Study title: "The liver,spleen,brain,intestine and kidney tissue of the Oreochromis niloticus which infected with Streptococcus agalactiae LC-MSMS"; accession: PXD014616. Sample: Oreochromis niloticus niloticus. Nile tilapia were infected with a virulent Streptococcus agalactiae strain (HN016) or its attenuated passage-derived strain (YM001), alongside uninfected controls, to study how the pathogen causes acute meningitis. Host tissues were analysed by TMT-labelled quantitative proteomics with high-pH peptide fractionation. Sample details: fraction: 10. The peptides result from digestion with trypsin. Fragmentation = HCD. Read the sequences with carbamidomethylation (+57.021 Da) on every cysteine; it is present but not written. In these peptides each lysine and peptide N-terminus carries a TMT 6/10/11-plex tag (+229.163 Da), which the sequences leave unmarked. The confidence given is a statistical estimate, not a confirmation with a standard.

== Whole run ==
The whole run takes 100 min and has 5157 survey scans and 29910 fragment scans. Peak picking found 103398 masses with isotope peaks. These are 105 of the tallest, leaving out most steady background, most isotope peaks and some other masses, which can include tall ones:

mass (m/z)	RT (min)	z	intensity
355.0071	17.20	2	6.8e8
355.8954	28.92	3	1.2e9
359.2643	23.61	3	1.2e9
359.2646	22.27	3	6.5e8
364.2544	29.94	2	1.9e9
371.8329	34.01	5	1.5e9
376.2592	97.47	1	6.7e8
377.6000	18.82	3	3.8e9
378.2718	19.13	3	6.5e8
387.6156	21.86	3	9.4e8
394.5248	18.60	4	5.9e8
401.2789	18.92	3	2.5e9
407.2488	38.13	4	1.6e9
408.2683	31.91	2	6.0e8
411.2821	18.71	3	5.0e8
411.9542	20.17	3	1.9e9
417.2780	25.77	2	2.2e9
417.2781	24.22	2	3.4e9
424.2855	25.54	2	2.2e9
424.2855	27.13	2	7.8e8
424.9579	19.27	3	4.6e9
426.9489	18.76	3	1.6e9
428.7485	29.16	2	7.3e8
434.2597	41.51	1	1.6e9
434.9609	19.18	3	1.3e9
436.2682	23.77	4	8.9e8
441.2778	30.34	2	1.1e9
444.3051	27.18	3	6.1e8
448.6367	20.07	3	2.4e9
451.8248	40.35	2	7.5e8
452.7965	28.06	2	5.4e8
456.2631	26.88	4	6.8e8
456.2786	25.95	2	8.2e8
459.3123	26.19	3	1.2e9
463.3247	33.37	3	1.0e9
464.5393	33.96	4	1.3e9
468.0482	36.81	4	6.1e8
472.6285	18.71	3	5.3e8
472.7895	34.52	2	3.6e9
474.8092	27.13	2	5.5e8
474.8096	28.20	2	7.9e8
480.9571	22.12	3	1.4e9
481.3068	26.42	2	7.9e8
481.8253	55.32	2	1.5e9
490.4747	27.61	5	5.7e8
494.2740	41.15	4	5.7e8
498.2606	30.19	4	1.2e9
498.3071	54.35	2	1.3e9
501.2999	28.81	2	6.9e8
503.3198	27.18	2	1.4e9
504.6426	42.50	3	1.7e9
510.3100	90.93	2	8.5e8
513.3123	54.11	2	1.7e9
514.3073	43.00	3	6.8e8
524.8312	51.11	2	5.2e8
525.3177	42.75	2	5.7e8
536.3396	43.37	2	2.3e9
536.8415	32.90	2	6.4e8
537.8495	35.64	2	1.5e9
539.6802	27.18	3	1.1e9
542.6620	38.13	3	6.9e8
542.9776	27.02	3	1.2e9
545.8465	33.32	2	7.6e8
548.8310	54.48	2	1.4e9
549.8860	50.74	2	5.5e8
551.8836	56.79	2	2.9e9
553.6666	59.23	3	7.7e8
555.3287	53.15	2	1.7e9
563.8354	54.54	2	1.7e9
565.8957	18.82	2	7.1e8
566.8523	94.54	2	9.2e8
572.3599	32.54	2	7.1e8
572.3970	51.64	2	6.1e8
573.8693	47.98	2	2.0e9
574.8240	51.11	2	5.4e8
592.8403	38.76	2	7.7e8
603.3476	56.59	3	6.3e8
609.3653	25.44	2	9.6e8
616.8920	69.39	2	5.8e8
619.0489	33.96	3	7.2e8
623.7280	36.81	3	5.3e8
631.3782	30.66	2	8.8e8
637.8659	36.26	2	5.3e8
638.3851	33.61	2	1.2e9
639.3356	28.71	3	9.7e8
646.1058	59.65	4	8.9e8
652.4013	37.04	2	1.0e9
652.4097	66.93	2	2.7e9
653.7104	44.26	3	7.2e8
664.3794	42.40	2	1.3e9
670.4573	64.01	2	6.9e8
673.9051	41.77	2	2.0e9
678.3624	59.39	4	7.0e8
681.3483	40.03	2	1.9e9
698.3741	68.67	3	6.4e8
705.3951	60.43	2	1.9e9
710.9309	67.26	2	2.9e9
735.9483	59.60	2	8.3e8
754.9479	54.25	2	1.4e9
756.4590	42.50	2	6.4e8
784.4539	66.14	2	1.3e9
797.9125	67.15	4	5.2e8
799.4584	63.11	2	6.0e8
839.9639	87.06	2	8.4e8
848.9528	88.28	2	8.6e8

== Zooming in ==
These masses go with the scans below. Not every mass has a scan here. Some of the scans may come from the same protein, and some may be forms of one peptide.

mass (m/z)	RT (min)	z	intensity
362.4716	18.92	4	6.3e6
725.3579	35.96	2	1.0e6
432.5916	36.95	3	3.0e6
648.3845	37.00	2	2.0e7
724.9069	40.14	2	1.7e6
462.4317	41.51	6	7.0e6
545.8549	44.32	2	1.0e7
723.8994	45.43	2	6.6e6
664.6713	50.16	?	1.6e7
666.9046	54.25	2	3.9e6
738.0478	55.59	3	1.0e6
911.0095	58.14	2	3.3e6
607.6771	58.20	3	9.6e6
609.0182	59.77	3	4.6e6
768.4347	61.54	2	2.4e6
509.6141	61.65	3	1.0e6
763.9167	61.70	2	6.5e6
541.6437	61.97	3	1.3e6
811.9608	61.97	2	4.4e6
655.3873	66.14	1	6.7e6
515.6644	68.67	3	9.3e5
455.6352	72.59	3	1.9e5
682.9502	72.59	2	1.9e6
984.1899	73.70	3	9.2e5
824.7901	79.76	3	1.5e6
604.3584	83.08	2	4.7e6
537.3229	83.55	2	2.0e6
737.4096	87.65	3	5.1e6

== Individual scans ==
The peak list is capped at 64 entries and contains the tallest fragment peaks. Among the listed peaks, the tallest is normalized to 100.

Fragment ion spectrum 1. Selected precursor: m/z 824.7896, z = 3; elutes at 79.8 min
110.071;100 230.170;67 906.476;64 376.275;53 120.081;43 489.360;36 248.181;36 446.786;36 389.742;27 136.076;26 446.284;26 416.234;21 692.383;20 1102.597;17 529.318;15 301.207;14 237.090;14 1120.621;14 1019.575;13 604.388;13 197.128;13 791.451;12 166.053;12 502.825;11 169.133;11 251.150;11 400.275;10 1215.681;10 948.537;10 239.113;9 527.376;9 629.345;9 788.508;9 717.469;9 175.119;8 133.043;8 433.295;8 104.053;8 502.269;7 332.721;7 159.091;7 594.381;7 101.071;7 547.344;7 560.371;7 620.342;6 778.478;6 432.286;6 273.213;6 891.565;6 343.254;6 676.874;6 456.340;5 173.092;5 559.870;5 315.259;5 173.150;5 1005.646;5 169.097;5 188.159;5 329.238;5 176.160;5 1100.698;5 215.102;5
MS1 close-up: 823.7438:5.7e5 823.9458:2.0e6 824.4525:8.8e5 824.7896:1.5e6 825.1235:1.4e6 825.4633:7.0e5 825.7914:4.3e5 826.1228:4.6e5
Identified fragments:
* 376.275 = y1
* 489.360 = y2
* 604.388 = y3
* 717.469 = y4
* 788.508 = y5
* 948.537 = y6
* 1019.575 = y7
* 1120.621 = y8
* 629.345 = y9^2
* 301.207 = b1
* 416.234 = b2
* 529.318 = b3
* 692.383 = b4
* 791.451 = b5
* 906.476 = b6
* 1102.597 = b8
* 1215.681 = b9
* 676.874 = b10^2
* 620.342 = y9-18^2
* 273.213 = a1
* 169.133 = internal PV-28
* 173.092 = internal TA
* 197.128 = internal PV
* 215.102 = internal VD
* 239.113 = internal HT
* 251.150 = internal LH
* 110.071 = Imm-H
* 133.043 = Imm-C(cam)
* 136.076 = Imm-Y
* 230.170 = whole tag
Candidates, best first: {"ADIYVDPVLHTACALDIK": "99%"}
Source protein: Golgi apparatus protein 1 (GLG1, A0A669BXX6)

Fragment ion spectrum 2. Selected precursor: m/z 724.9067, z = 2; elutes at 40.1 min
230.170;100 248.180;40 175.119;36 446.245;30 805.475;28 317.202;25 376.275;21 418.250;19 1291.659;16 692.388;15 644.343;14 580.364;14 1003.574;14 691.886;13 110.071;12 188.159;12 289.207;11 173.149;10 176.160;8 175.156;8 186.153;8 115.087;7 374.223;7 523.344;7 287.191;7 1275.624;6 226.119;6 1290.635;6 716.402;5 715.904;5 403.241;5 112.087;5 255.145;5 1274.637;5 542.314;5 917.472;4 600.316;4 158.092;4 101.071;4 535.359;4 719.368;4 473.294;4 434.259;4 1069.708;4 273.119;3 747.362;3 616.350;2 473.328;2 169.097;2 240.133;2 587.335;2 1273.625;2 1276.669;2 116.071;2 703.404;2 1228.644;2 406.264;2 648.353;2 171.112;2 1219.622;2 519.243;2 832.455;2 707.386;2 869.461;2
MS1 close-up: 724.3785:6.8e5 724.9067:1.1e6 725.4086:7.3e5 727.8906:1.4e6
Identified fragments:
* 376.275 = y1
* 523.344 = y2
* 580.364 = y3
* 805.475 = y5
* 403.241 = y5^2
* 1003.574 = y7
* 317.202 = b1
* 446.245 = b2
* 644.343 = b4
* 869.461 = b6
* 289.207 = a1
* 418.250 = a2
* 616.350 = a4
* 715.904 = p-18^2
* 716.402 = p-17^2
* 101.071 = Imm-Q
* 230.170 = whole tag
Candidates, best first: {"SEPTPQGFK": "75%"}
Source protein: Phosphatidylinositol 3,4,5-trisphosphate 3-phosphatase and dual-specificity protein phosphatase PTEN (PTEN, I3IV47), if the peptide is right

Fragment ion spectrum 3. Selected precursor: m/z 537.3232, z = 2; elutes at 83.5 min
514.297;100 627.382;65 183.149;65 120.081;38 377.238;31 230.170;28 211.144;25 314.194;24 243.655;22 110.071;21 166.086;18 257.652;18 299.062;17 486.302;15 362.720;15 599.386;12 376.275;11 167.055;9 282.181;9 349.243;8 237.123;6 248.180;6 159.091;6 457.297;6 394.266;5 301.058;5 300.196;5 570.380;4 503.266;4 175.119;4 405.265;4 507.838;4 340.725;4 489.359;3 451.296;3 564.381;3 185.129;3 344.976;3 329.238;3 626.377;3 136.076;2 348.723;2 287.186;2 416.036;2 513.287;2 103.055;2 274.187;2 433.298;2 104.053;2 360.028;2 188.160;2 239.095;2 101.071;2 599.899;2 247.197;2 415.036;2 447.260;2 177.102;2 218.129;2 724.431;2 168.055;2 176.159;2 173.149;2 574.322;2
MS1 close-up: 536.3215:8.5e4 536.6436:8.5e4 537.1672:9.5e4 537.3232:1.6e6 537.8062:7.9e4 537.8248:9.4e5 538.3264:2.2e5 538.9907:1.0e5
Identified fragments:
* 166.086 = y1
* 237.123 = y2
* 447.260 = y4
* 377.238 = b1
* 514.297 = b2
* 627.382 = b3
* 724.431 = b4
* 362.720 = b4^2
* 349.243 = a1
* 486.302 = a2
* 599.386 = a3
* 183.149 = internal LP-28
* 185.129 = internal IA
* 211.144 = internal LP
* 282.181 = internal PIA
* 110.071 = Imm-H
* 120.081 = Imm-F
* 230.170 = whole tag
Candidates, best first: {"FHLPIAF": "98%"}
Source protein: Cytochrome c oxidase subunit 6C (angpt4, A0A669EBY5)

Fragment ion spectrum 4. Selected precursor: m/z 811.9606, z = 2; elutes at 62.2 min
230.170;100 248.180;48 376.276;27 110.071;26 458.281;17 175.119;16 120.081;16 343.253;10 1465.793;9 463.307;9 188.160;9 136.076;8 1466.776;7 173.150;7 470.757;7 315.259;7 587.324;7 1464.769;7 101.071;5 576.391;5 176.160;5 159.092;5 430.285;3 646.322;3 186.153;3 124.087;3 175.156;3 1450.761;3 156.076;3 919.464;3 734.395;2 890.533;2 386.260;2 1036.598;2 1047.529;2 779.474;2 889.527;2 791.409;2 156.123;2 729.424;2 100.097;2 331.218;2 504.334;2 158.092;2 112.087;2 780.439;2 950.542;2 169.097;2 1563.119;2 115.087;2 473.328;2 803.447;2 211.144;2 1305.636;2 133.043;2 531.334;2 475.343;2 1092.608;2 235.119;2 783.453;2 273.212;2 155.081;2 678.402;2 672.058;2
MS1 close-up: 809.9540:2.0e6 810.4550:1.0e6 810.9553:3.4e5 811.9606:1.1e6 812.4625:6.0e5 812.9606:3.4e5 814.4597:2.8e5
Identified fragments:
* 376.276 = y1
* 463.307 = y2
* 576.391 = y3
* 889.527 = y6
* 1036.598 = y7
* 343.253 = b1
* 458.281 = b2
* 587.324 = b3
* 734.395 = b4
* 791.409 = b5
* 919.464 = b6
* 1047.529 = b7
* 315.259 = a1
* 430.285 = a2
* 803.447 = p-17^2
* 101.071 = Imm-Q
* 120.081 = Imm-F
* 230.170 = whole tag
* 890.533 = y6 13C
Candidates, best first: {"LDEFGQQLSK": "99%"}
Source protein: Calcium-transporting ATPase (atp2a2b, A0A669BT41)

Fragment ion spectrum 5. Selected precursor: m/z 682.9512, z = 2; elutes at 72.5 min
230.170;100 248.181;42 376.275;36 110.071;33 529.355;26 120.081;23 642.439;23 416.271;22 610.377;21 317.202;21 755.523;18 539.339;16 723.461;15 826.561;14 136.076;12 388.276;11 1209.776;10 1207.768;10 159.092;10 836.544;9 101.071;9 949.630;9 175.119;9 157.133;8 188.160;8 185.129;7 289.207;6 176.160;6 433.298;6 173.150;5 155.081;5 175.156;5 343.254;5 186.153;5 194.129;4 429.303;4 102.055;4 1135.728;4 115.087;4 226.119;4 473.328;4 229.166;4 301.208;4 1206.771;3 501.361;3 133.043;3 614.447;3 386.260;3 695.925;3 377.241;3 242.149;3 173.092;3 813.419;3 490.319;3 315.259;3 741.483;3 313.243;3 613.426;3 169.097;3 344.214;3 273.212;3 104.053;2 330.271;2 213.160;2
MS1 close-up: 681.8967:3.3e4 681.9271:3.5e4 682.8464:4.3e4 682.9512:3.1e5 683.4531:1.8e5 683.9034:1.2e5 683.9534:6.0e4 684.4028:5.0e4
Identified fragments:
* 376.275 = y1
* 539.339 = y2
* 610.377 = y3
* 723.461 = y4
* 836.544 = y5
* 949.630 = y6
* 317.202 = b1
* 416.271 = b2
* 529.355 = b3
* 642.439 = b4
* 755.523 = b5
* 826.561 = b6
* 289.207 = a1
* 388.276 = a2
* 501.361 = a3
* 614.447 = a4
* 136.076 = Imm-Y
* 230.170 = whole tag
Candidates, best first: {"SVLLLAYK": "99%"}
Source protein: DNA damage-binding protein 1 (DDB1, A0A669EFJ3)

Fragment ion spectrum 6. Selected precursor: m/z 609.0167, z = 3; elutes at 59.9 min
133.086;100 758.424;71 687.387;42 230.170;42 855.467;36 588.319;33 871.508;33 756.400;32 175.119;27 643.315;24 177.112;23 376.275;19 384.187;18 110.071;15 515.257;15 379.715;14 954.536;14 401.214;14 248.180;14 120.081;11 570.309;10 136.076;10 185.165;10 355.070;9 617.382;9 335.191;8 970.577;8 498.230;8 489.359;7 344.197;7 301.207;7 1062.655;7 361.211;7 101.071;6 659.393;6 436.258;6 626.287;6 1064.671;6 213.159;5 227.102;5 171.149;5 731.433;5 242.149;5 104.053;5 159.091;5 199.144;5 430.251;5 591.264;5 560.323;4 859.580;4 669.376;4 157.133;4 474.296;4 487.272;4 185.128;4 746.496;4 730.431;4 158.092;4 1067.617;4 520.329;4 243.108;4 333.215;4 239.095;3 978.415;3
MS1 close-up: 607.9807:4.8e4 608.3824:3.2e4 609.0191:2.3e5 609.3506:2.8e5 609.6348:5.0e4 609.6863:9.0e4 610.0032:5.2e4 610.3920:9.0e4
Identified fragments:
* 175.119 = y1
* 401.214 = y3
* 515.257 = y4
* 643.315 = y5
* 756.400 = y6
* 855.467 = y7
* 954.536 = y8
* 1067.617 = y9
* 301.207 = b1
* 430.251 = b2
* 487.272 = b3
* 588.319 = b4
* 687.387 = b5
* 758.424 = b6
* 871.508 = b7
* 970.577 = b8
* 158.092 = y1-17
* 384.187 = y3-17
* 498.230 = y4-17
* 626.287 = y5-17
* 570.309 = b4-18
* 669.376 = b5-18
* 560.323 = a4
* 659.393 = a5
* 730.431 = a6
* 157.133 = internal AL-28
* 171.149 = internal VV-28
* 185.128 = internal AL
* 185.165 = internal LV-28
* 199.144 = internal VV
* 213.159 = internal LV
* 227.102 = internal PE
* 242.149 = internal IQ
* 243.108 = internal QN
* 101.071 = Imm-Q
* 230.170 = whole tag
Candidates, best first: {"AEGTVALVVIQNPER": "99%"}
Source protein: 3-hydroxyanthranilate 3,4-dioxygenase (HAAO, I3J4F9)

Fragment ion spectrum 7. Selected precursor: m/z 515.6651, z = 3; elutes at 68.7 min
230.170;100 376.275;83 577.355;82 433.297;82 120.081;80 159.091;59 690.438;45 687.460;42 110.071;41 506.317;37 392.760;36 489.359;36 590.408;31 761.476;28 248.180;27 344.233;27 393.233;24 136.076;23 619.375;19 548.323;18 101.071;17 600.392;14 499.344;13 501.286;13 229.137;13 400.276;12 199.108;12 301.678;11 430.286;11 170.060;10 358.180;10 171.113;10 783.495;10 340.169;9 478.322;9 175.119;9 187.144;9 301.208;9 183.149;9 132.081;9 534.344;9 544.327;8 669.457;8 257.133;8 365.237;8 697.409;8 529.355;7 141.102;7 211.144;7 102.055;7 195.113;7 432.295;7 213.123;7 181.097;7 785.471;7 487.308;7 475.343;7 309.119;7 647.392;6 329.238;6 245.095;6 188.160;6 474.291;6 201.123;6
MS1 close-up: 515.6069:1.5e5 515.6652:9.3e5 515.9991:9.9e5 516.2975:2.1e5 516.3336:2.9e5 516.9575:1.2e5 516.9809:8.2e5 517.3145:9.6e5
Identified fragments:
* 376.275 = y1
* 489.359 = y2
* 590.408 = y3
* 687.460 = y4
* 344.233 = y4^2
* 392.760 = y5^2
* 393.233 = b1
* 506.317 = b2
* 577.355 = b3
* 690.438 = b4
* 761.476 = b5
* 365.237 = a1
* 478.322 = a2
* 136.076 = Imm-Y
* 230.170 = whole tag
Candidates, best first: {"YLAIAPPTIK": "99%"}
Source protein: DNA damage-binding protein 1 (DDB1, A0A669EFJ3)

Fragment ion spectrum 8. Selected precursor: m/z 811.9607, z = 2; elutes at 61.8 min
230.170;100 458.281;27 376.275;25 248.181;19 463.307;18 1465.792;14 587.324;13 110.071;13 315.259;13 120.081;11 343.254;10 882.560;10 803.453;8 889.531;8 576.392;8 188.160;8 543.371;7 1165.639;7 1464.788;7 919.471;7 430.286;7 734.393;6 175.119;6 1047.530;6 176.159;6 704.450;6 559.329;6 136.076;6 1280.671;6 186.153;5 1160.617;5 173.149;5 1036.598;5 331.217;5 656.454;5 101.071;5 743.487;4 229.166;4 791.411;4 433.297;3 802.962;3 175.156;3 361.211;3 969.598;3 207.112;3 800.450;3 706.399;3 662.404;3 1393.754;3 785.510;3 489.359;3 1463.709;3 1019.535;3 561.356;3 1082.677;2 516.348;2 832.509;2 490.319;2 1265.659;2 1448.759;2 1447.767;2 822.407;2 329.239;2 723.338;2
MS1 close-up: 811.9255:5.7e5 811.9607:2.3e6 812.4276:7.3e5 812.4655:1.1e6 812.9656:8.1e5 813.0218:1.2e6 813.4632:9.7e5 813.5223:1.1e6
Same precursor as scan 4 and at about the same time. Shared peaks include that scan's b5, b6, b7, y1, y2, y3, y6 and y7.
Identified fragments:
* 376.275 = y1
* 463.307 = y2
* 576.392 = y3
* 704.450 = y4
* 832.509 = y5
* 889.531 = y6
* 1036.598 = y7
* 1165.639 = y8
* 1280.671 = y9
* 343.254 = b1
* 458.281 = b2
* 587.324 = b3
* 734.393 = b4
* 791.411 = b5
* 919.471 = b6
* 1047.530 = b7
* 1160.617 = b8
* 315.259 = a1
* 430.286 = a2
* 559.329 = a3
* 706.399 = a4
* 1019.535 = a7
* 802.962 = p-18^2
* 803.453 = p-17^2
* 101.071 = Imm-Q
* 120.081 = Imm-F
* 230.170 = whole tag
Candidates, best first: {"LDEFGQQLSK": "99%"}
Source protein: Calcium-transporting ATPase (atp2a2b, A0A669BT41)

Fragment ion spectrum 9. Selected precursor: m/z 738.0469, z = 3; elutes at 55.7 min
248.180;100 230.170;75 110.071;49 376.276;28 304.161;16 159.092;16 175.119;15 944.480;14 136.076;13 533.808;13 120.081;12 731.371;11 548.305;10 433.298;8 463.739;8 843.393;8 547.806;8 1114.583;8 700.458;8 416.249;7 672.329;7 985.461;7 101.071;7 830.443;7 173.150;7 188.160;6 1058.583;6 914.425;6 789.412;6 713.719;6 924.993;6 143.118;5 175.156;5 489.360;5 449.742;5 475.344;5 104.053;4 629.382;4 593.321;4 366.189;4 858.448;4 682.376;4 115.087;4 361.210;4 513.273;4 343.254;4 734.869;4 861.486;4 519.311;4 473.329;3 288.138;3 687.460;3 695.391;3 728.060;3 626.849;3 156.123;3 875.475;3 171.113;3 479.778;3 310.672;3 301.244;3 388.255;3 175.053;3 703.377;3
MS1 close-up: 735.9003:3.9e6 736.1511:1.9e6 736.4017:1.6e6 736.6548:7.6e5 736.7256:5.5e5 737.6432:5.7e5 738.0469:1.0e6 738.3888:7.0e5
Identified fragments:
* 175.119 = y1
* 304.161 = y2
* 288.138 = y5^2
* 672.329 = y6
* 843.393 = y8
* 914.425 = y9
* 985.461 = y10
* 361.210 = b1
* 731.371 = b4
* 830.443 = b5
* 944.480 = b7
* 1114.583 = b9
* 703.377 = a4
* 101.071 = Imm-Q
* 104.053 = Imm-M
* 230.170 = whole tag
Candidates, best first: {"MQNQVGGLGLAAGNPGVDER": "99%"}
Source protein: Golgi apparatus protein 1 (GLG1, A0A669BXX6)

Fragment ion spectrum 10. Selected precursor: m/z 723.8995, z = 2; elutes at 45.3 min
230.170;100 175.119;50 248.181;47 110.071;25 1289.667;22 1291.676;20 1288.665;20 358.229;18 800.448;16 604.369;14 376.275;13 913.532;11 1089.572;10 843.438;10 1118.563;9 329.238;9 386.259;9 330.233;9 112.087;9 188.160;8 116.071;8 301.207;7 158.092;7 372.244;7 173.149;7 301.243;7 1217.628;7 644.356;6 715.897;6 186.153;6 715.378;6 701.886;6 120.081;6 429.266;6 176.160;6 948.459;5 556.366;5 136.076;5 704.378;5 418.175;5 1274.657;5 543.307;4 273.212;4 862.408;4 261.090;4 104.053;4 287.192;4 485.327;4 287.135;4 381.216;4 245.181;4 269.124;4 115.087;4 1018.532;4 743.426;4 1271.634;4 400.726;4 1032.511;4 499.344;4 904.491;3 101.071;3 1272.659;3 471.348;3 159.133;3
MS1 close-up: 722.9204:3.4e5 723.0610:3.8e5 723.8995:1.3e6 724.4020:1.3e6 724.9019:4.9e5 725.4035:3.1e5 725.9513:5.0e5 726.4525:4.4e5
Identified fragments:
* 175.119 = y1
* 704.378 = y6
* 904.491 = y8
* 1018.532 = y9
* 1089.572 = y10
* 358.229 = b1
* 429.266 = b2
* 543.307 = b3
* 644.356 = b4
* 743.426 = b5
* 800.448 = b6
* 913.532 = b7
* 158.092 = y1-17
* 287.135 = y2-17
* 418.175 = y3-17
* 330.233 = a1
* 101.071 = Imm-Q
* 104.053 = Imm-M
* 112.087 = Imm-R-17
* 230.170 = whole tag
Candidates, best first: {"QANTVGLVMER": "99%"}
Source protein: 3-hydroxyanthranilate 3,4-dioxygenase (HAAO, I3J4F9)
Probably mixed in: VGIGPGSICTTR [z=2] - b2 386.259, b3 499.344, b4 556.366, y9 948.459, y11 1118.563

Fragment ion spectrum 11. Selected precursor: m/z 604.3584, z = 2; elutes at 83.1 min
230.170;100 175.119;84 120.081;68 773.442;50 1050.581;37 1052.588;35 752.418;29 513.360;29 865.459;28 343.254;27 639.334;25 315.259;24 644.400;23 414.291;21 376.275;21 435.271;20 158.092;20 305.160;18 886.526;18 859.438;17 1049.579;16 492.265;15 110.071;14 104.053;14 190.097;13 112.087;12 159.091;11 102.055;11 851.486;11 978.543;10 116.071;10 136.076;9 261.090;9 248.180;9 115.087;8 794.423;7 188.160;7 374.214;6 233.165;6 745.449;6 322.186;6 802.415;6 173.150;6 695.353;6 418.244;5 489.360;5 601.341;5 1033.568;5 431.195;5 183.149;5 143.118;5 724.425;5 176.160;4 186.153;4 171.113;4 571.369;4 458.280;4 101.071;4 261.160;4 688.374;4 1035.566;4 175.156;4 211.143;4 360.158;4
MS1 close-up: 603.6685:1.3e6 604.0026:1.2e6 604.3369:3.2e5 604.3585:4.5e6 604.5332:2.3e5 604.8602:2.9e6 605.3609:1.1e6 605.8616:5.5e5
Identified fragments:
* 175.119 = y1
* 322.186 = y2
* 435.271 = y3
* 695.353 = y5
* 794.423 = y6
* 865.459 = y7
* 343.254 = b1
* 414.291 = b2
* 513.360 = b3
* 644.400 = b4
* 773.442 = b5
* 886.526 = b6
* 158.092 = y1-17
* 305.160 = y2-17
* 418.244 = y3-17
* 315.259 = a1
* 745.449 = a5
* 143.118 = internal AV-28
* 171.113 = internal AV
* 233.165 = internal LF-28
* 261.090 = internal ME
* 261.160 = internal LF
* 360.158 = internal VME
* 431.195 = internal AVME
* 102.055 = Imm-E
* 104.053 = Imm-M
* 112.087 = Imm-R-17
* 120.081 = Imm-F
* 230.170 = whole tag
Candidates, best first: {"IAVMELFR": "99%"}
Source protein: DNA damage-binding protein 1 (DDB1, A0A669EFJ3)

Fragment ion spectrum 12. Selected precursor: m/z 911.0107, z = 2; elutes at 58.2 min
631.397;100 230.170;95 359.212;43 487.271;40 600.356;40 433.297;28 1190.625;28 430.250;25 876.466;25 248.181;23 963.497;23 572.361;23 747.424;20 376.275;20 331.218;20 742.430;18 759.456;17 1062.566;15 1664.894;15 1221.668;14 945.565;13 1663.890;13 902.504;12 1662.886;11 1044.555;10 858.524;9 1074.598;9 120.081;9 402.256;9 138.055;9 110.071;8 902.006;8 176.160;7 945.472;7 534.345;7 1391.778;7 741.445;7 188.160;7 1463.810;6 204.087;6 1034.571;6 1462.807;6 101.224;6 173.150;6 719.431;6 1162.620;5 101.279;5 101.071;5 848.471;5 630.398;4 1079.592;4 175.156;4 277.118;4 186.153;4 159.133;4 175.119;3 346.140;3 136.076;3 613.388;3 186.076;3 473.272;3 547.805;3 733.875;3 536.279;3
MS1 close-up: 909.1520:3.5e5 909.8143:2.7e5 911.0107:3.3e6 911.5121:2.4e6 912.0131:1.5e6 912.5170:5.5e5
Identified fragments:
* 376.275 = y1
* 433.297 = y2
* 534.345 = y3
* 631.397 = y4
* 759.456 = y5
* 858.524 = y6
* 945.565 = y7
* 1074.598 = y8
* 1221.668 = y9
* 1391.778 = y11
* 1462.807 = y12
* 359.212 = b1
* 430.250 = b2
* 487.271 = b3
* 600.356 = b4
* 747.424 = b5
* 876.466 = b6
* 963.497 = b7
* 1062.566 = b8
* 1190.625 = b9
* 613.388 = y4-18
* 741.445 = y5-18
* 742.430 = y5-17
* 1044.555 = b8-18
* 331.218 = a1
* 402.256 = a2
* 572.361 = a4
* 719.431 = a5
* 848.471 = a6
* 1034.571 = a8
* 902.006 = p-18^2
* 902.504 = p-17^2
* 277.118 = internal FE
* 101.071 = Imm-Q
* 120.081 = Imm-F
* 230.170 = whole tag
* 1463.810 = y12 13C
Candidates, best first: {"EAGIFESVQPTGK": "99%"}
Source protein: Cytochrome c oxidase subunit 6C (angpt4, A0A669EBY5)

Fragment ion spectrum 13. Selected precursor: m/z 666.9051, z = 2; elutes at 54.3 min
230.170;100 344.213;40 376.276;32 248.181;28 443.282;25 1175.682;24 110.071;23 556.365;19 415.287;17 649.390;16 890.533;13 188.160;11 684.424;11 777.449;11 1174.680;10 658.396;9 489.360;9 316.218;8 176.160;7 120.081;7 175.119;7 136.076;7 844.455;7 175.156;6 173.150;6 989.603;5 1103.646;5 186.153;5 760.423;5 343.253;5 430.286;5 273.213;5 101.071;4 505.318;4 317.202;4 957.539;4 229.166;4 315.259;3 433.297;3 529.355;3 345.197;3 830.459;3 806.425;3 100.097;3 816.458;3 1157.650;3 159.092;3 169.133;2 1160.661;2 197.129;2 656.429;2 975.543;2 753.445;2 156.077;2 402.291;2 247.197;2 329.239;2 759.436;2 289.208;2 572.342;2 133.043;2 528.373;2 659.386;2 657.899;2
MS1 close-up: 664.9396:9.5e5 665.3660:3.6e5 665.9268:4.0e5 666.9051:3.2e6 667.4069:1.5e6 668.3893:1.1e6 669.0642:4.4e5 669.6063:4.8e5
Identified fragments:
* 376.276 = y1
* 489.360 = y2
* 649.390 = y3
* 777.449 = y4
* 890.533 = y5
* 989.603 = y6
* 344.213 = b1
* 443.282 = b2
* 556.365 = b3
* 684.424 = b4
* 844.455 = b5
* 957.539 = b6
* 759.436 = y4-18
* 760.423 = y4-17
* 316.218 = a1
* 415.287 = a2
* 528.373 = a3
* 656.429 = a4
* 816.458 = a5
* 657.899 = p-18^2
* 658.396 = p-17^2
* 101.071 = Imm-Q
* 133.043 = Imm-C(cam)
* 230.170 = whole tag
Candidates, best first: {"NVLQCLK": "99%"}
Source protein: Golgi apparatus protein 1 (GLG1, A0A669BXX6)

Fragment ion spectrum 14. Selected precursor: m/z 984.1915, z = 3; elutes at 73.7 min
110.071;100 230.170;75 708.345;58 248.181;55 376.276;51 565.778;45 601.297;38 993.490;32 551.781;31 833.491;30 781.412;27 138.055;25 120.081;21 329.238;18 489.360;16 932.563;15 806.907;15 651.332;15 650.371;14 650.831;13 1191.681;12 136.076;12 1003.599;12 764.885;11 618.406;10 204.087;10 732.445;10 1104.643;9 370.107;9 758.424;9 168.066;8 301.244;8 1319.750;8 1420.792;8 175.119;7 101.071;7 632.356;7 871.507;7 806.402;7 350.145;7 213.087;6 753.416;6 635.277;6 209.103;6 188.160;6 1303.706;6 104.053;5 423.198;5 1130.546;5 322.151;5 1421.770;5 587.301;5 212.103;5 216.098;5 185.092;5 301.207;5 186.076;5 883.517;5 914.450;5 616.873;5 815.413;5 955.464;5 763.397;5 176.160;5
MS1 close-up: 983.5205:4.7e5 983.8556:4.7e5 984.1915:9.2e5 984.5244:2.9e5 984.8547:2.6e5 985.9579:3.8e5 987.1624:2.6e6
Identified fragments: no assignments
Candidates, best first: none found

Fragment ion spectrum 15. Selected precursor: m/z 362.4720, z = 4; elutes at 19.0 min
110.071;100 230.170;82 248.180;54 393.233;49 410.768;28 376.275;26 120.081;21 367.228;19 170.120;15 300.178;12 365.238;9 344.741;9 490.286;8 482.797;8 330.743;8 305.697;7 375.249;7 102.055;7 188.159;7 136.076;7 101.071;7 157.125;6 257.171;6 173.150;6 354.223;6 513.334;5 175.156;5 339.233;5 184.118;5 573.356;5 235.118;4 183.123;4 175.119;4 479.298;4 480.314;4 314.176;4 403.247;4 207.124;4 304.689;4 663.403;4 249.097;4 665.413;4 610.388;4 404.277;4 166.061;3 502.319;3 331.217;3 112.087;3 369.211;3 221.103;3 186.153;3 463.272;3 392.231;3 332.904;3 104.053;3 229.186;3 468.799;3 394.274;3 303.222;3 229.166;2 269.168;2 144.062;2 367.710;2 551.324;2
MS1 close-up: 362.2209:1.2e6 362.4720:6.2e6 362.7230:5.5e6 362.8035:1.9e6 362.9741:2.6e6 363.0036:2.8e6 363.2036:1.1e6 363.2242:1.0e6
Identified fragments:
* 376.275 = y1
* 513.334 = y2
* 257.171 = y2^2
* 610.388 = y3
* 305.697 = y3^2
* 354.223 = y4^2
* 367.228 = b1
* 184.118 = b1^2
* 480.314 = b2
* 304.689 = b3^2
* 369.211 = b4^2
* 339.233 = a1
* 101.071 = Imm-Q
* 102.055 = Imm-E
* 110.071 = Imm-H
* 230.170 = whole tag
Candidates, best first: {"HIQEPPHK with an M+3 precursor": "99%"}
Source protein: Transcription elongation regulator 1 (TCERG1, A0A669EZ57)

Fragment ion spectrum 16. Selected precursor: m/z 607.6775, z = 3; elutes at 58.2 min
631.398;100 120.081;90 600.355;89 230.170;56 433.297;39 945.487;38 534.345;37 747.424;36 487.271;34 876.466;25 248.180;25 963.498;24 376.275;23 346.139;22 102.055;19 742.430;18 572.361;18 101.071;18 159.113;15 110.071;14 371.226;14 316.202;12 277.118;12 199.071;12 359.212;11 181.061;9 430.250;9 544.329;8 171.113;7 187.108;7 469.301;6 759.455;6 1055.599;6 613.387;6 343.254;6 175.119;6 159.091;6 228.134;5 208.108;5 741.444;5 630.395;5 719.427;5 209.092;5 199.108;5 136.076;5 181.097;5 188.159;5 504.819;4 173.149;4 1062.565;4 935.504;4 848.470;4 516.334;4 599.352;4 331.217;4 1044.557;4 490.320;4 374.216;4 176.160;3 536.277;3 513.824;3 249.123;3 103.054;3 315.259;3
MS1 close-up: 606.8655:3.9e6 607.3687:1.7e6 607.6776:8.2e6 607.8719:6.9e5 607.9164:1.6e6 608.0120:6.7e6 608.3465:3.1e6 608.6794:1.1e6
The same neutral mass as scan 12, in a different charge state and at about the same time. Recurring here: that scan's b6, b7, b8, y1, y2, y3, y4 and y5.
Identified fragments:
* 376.275 = y1
* 433.297 = y2
* 534.345 = y3
* 631.398 = y4
* 316.202 = y4^2
* 759.455 = y5
* 359.212 = b1
* 430.250 = b2
* 487.271 = b3
* 600.355 = b4
* 747.424 = b5
* 876.466 = b6
* 963.498 = b7
* 1062.565 = b8
* 516.334 = y3-18
* 613.387 = y4-18
* 741.444 = y5-18
* 742.430 = y5-17
* 371.226 = y5-18^2
* 945.487 = b7-18
* 1044.557 = b8-18
* 331.217 = a1
* 572.361 = a4
* 719.427 = a5
* 848.470 = a6
* 935.504 = a7
* 159.113 = internal SV-28
* 171.113 = internal GI
* 181.097 = internal PT-18
* 187.108 = internal SV
* 199.108 = internal PT
* 228.134 = internal VQ
* 249.123 = internal FE-28
* 277.118 = internal FE
* 101.071 = Imm-Q
* 102.055 = Imm-E
* 120.081 = Imm-F
* 230.170 = whole tag
Candidates, best first: {"EAGIFESVQPTGK": "99%"}
Source protein: Cytochrome c oxidase subunit 6C (angpt4, A0A669EBY5)

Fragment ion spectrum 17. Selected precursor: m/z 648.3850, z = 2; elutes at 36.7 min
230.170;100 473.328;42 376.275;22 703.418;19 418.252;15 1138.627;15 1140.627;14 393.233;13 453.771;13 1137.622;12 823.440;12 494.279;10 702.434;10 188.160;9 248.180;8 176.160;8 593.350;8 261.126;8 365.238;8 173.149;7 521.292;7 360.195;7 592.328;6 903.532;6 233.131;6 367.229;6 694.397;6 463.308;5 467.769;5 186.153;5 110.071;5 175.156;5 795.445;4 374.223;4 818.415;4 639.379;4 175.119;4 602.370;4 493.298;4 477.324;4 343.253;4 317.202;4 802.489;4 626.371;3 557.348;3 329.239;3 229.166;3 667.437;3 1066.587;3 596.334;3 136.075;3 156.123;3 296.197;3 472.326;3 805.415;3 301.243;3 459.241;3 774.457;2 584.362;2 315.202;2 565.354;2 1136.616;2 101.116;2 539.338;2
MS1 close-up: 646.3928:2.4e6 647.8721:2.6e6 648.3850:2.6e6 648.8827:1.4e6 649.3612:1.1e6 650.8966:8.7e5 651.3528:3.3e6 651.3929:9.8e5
Identified fragments:
* 376.275 = y1
* 473.328 = y2
* 602.370 = y3
* 703.418 = y4
* 802.489 = y5
* 903.532 = y6
* 393.233 = b1
* 494.279 = b2
* 593.350 = b3
* 694.397 = b4
* 823.440 = b5
* 584.362 = y3-18
* 365.238 = a1
* 565.354 = a3
* 795.445 = a5
* 639.379 = p-18^2
* 136.075 = Imm-Y
* 230.170 = whole tag
Candidates, best first: {"YTVTEPK": "99%"}
Source protein: Cytochrome c oxidase subunit 6C (angpt4, A0A669EBY5)

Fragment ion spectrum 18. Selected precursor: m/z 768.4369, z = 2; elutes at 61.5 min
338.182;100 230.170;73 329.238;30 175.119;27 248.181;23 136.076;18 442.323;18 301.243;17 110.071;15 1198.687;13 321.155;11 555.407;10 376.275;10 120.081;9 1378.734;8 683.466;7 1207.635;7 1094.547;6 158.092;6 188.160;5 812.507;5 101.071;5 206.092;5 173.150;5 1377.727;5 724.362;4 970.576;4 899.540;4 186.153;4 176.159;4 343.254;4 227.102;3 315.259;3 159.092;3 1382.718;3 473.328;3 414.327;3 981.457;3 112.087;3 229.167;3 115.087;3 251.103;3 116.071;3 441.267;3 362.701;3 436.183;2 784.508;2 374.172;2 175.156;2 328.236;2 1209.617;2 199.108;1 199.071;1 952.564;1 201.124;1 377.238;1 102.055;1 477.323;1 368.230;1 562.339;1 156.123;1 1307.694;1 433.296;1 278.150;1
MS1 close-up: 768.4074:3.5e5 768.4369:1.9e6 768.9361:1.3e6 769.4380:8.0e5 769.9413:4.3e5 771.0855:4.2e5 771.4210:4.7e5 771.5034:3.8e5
Identified fragments:
* 175.119 = y1
* 338.182 = y2
* 724.362 = y6
* 981.457 = y8
* 1094.547 = y9
* 1207.635 = y10
* 329.238 = b1
* 442.323 = b2
* 555.407 = b3
* 683.466 = b4
* 812.507 = b5
* 899.540 = b6
* 970.576 = b7
* 1198.687 = b9
* 158.092 = y1-17
* 321.155 = y2-17
* 436.183 = y3-17
* 952.564 = b7-18
* 301.243 = a1
* 414.327 = a2
* 784.508 = a5
* 101.071 = Imm-Q
* 102.055 = Imm-E
* 112.087 = Imm-R-17
* 136.076 = Imm-Y
* 230.170 = whole tag
Candidates, best first: {"VILQESALDYR": "99%"}
Source protein: Golgi apparatus protein 1 (GLG1, A0A669BXX6)

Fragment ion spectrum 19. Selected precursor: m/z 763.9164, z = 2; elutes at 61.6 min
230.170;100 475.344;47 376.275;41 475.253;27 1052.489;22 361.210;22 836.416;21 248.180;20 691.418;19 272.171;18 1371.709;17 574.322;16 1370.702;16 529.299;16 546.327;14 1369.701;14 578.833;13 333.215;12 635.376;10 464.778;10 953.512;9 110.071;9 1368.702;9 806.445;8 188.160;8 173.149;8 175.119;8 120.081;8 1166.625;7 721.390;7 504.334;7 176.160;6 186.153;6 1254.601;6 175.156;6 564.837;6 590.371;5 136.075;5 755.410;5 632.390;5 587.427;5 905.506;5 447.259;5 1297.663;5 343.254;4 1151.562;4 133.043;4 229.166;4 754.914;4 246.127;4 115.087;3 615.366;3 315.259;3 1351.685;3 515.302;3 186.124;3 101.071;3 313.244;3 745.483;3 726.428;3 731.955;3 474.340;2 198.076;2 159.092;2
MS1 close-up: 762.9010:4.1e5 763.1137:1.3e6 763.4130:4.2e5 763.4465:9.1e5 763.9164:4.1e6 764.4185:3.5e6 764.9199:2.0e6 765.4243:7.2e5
Identified fragments:
* 376.275 = y1
* 475.344 = y2
* 590.371 = y3
* 691.418 = y4
* 806.445 = y5
* 953.512 = y6
* 1166.625 = y8
* 361.210 = b1
* 475.253 = b2
* 574.322 = b3
* 721.390 = b4
* 836.416 = b5
* 1052.489 = b7
* 1151.562 = b8
* 333.215 = a1
* 447.259 = a2
* 546.327 = a3
* 754.914 = p-18^2
* 755.410 = p-17^2
* 120.081 = Imm-F
* 230.170 = whole tag
Candidates, best first: {"MNVFDTDVK": "99%"}
Source protein: Calcium-transporting ATPase (atp2a2b, A0A669BT41)

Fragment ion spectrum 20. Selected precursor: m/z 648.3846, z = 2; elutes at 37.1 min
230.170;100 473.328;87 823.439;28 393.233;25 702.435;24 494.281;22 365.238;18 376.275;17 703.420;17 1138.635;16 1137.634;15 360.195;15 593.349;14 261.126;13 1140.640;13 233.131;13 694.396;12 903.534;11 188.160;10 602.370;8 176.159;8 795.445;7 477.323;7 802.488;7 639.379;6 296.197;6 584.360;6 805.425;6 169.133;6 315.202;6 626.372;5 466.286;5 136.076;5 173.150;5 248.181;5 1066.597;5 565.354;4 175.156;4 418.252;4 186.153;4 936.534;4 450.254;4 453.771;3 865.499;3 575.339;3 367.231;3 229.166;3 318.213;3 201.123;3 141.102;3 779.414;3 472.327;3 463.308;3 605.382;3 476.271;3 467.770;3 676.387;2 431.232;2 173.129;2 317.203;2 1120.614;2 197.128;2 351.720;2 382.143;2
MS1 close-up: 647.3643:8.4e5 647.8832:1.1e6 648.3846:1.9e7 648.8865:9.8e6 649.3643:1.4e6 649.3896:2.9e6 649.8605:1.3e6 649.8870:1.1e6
The same precursor as scan 17 and at about the same time. Shared peaks include scan 17's b4, b5, y1, y2, y3, y4, y5 and y6.
Identified fragments:
* 376.275 = y1
* 473.328 = y2
* 602.370 = y3
* 703.420 = y4
* 802.488 = y5
* 903.534 = y6
* 393.233 = b1
* 494.281 = b2
* 593.349 = b3
* 694.396 = b4
* 823.439 = b5
* 584.360 = y3-18
* 476.271 = b2-18
* 575.339 = b3-18
* 676.387 = b4-18
* 805.425 = b5-18
* 365.238 = a1
* 466.286 = a2
* 565.354 = a3
* 795.445 = a5
* 639.379 = p-18^2
* 173.129 = internal TV-28
* 201.123 = internal TV
* 136.076 = Imm-Y
* 230.170 = whole tag
Candidates, best first: {"YTVTEPK": "99%"}
Source protein: Cytochrome c oxidase subunit 6C (angpt4, A0A669EBY5)

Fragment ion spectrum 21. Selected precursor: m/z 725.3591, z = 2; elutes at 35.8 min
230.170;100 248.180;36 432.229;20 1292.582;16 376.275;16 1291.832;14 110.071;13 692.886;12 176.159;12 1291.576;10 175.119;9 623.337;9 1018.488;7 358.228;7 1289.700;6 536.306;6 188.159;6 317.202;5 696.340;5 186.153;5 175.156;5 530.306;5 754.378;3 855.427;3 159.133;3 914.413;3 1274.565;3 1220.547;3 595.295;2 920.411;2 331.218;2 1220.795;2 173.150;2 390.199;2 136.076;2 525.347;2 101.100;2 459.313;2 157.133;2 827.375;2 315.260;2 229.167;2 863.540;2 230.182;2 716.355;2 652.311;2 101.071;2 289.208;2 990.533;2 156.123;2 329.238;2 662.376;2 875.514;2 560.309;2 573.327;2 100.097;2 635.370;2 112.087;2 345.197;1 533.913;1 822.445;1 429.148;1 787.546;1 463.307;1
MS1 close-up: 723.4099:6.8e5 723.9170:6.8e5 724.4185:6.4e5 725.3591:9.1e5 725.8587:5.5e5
Identified fragments:
* 376.275 = y1
* 536.306 = y2
* 623.337 = y3
* 754.378 = y4
* 855.427 = y5
* 1018.488 = y6
* 317.202 = b1
* 432.229 = b2
* 595.295 = b3
* 696.340 = b4
* 827.375 = b5
* 914.413 = b6
* 289.208 = a1
* 716.355 = p-18^2
* 136.076 = Imm-Y
* 230.170 = whole tag
Candidates, best first: {"SDYTMSCK": "99%"}
Source protein: Contactin 1 (cntn1a, A0A669EDK4)

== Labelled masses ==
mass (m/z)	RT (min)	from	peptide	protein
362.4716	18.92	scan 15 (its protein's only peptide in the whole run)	HIQEPPHK with an M+3 precursor	TCERG1 (rests on one peptide)
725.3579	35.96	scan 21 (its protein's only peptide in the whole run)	SDYTMSCK	cntn1a (rests on one peptide)
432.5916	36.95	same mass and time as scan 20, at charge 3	YTVTEPK	angpt4
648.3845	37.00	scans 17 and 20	YTVTEPK	angpt4
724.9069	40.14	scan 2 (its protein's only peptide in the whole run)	SEPTPQGFK (uncertain)	PTEN, if the peptide is right (rests on one peptide)
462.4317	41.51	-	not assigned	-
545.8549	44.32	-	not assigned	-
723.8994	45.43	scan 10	QANTVGLVMER	HAAO
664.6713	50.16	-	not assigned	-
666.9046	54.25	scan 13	NVLQCLK	GLG1
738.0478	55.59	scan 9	MQNQVGGLGLAAGNPGVDER	GLG1
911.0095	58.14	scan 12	EAGIFESVQPTGK	angpt4
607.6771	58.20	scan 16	EAGIFESVQPTGK	angpt4
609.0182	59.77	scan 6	AEGTVALVVIQNPER	HAAO
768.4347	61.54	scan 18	VILQESALDYR	GLG1
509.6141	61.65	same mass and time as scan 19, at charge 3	MNVFDTDVK	atp2a2b
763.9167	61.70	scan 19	MNVFDTDVK	atp2a2b
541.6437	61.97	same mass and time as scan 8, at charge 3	LDEFGQQLSK	atp2a2b
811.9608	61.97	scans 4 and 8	LDEFGQQLSK	atp2a2b
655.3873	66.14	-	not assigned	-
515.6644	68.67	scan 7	YLAIAPPTIK	DDB1
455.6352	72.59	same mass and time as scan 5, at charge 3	SVLLLAYK	DDB1
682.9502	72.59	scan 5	SVLLLAYK	DDB1
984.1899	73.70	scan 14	not assigned	-
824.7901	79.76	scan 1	ADIYVDPVLHTACALDIK	GLG1
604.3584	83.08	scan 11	IAVMELFR	DDB1
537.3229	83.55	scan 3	FHLPIAF	angpt4
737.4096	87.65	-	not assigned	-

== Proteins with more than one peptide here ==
- Scans 1, 9, 13 and 18: 4 peptides of Golgi apparatus protein 1 (GLG1, A0A669BXX6). These scans cover residues 75-94, 913-919, 1004-1014 and 1073-1090 of its 1213 residues.
- Scans 3, 12, 16, 17 and 20: 3 peptides of Cytochrome c oxidase subunit 6C (angpt4, A0A669EBY5). These scans cover residues 18-24, 36-42 and 64-76 of its 76 residues.
- Scans 4, 8 and 19: 2 peptides of Calcium-transporting ATPase (atp2a2b, A0A669BT41). These scans cover residues 254-263 and 453-461 of its 1063 residues.
- Scans 5, 7 and 11: 3 peptides of DNA damage-binding protein 1 (DDB1, A0A669EFJ3). These scans cover residues 61-68, 245-254 and 929-936 of its 1140 residues.
- Scans 6 and 10: 2 peptides of 3-hydroxyanthranilate 3,4-dioxygenase (HAAO, I3J4F9). These scans cover residues 99-109 and 270-284 of its 287 residues.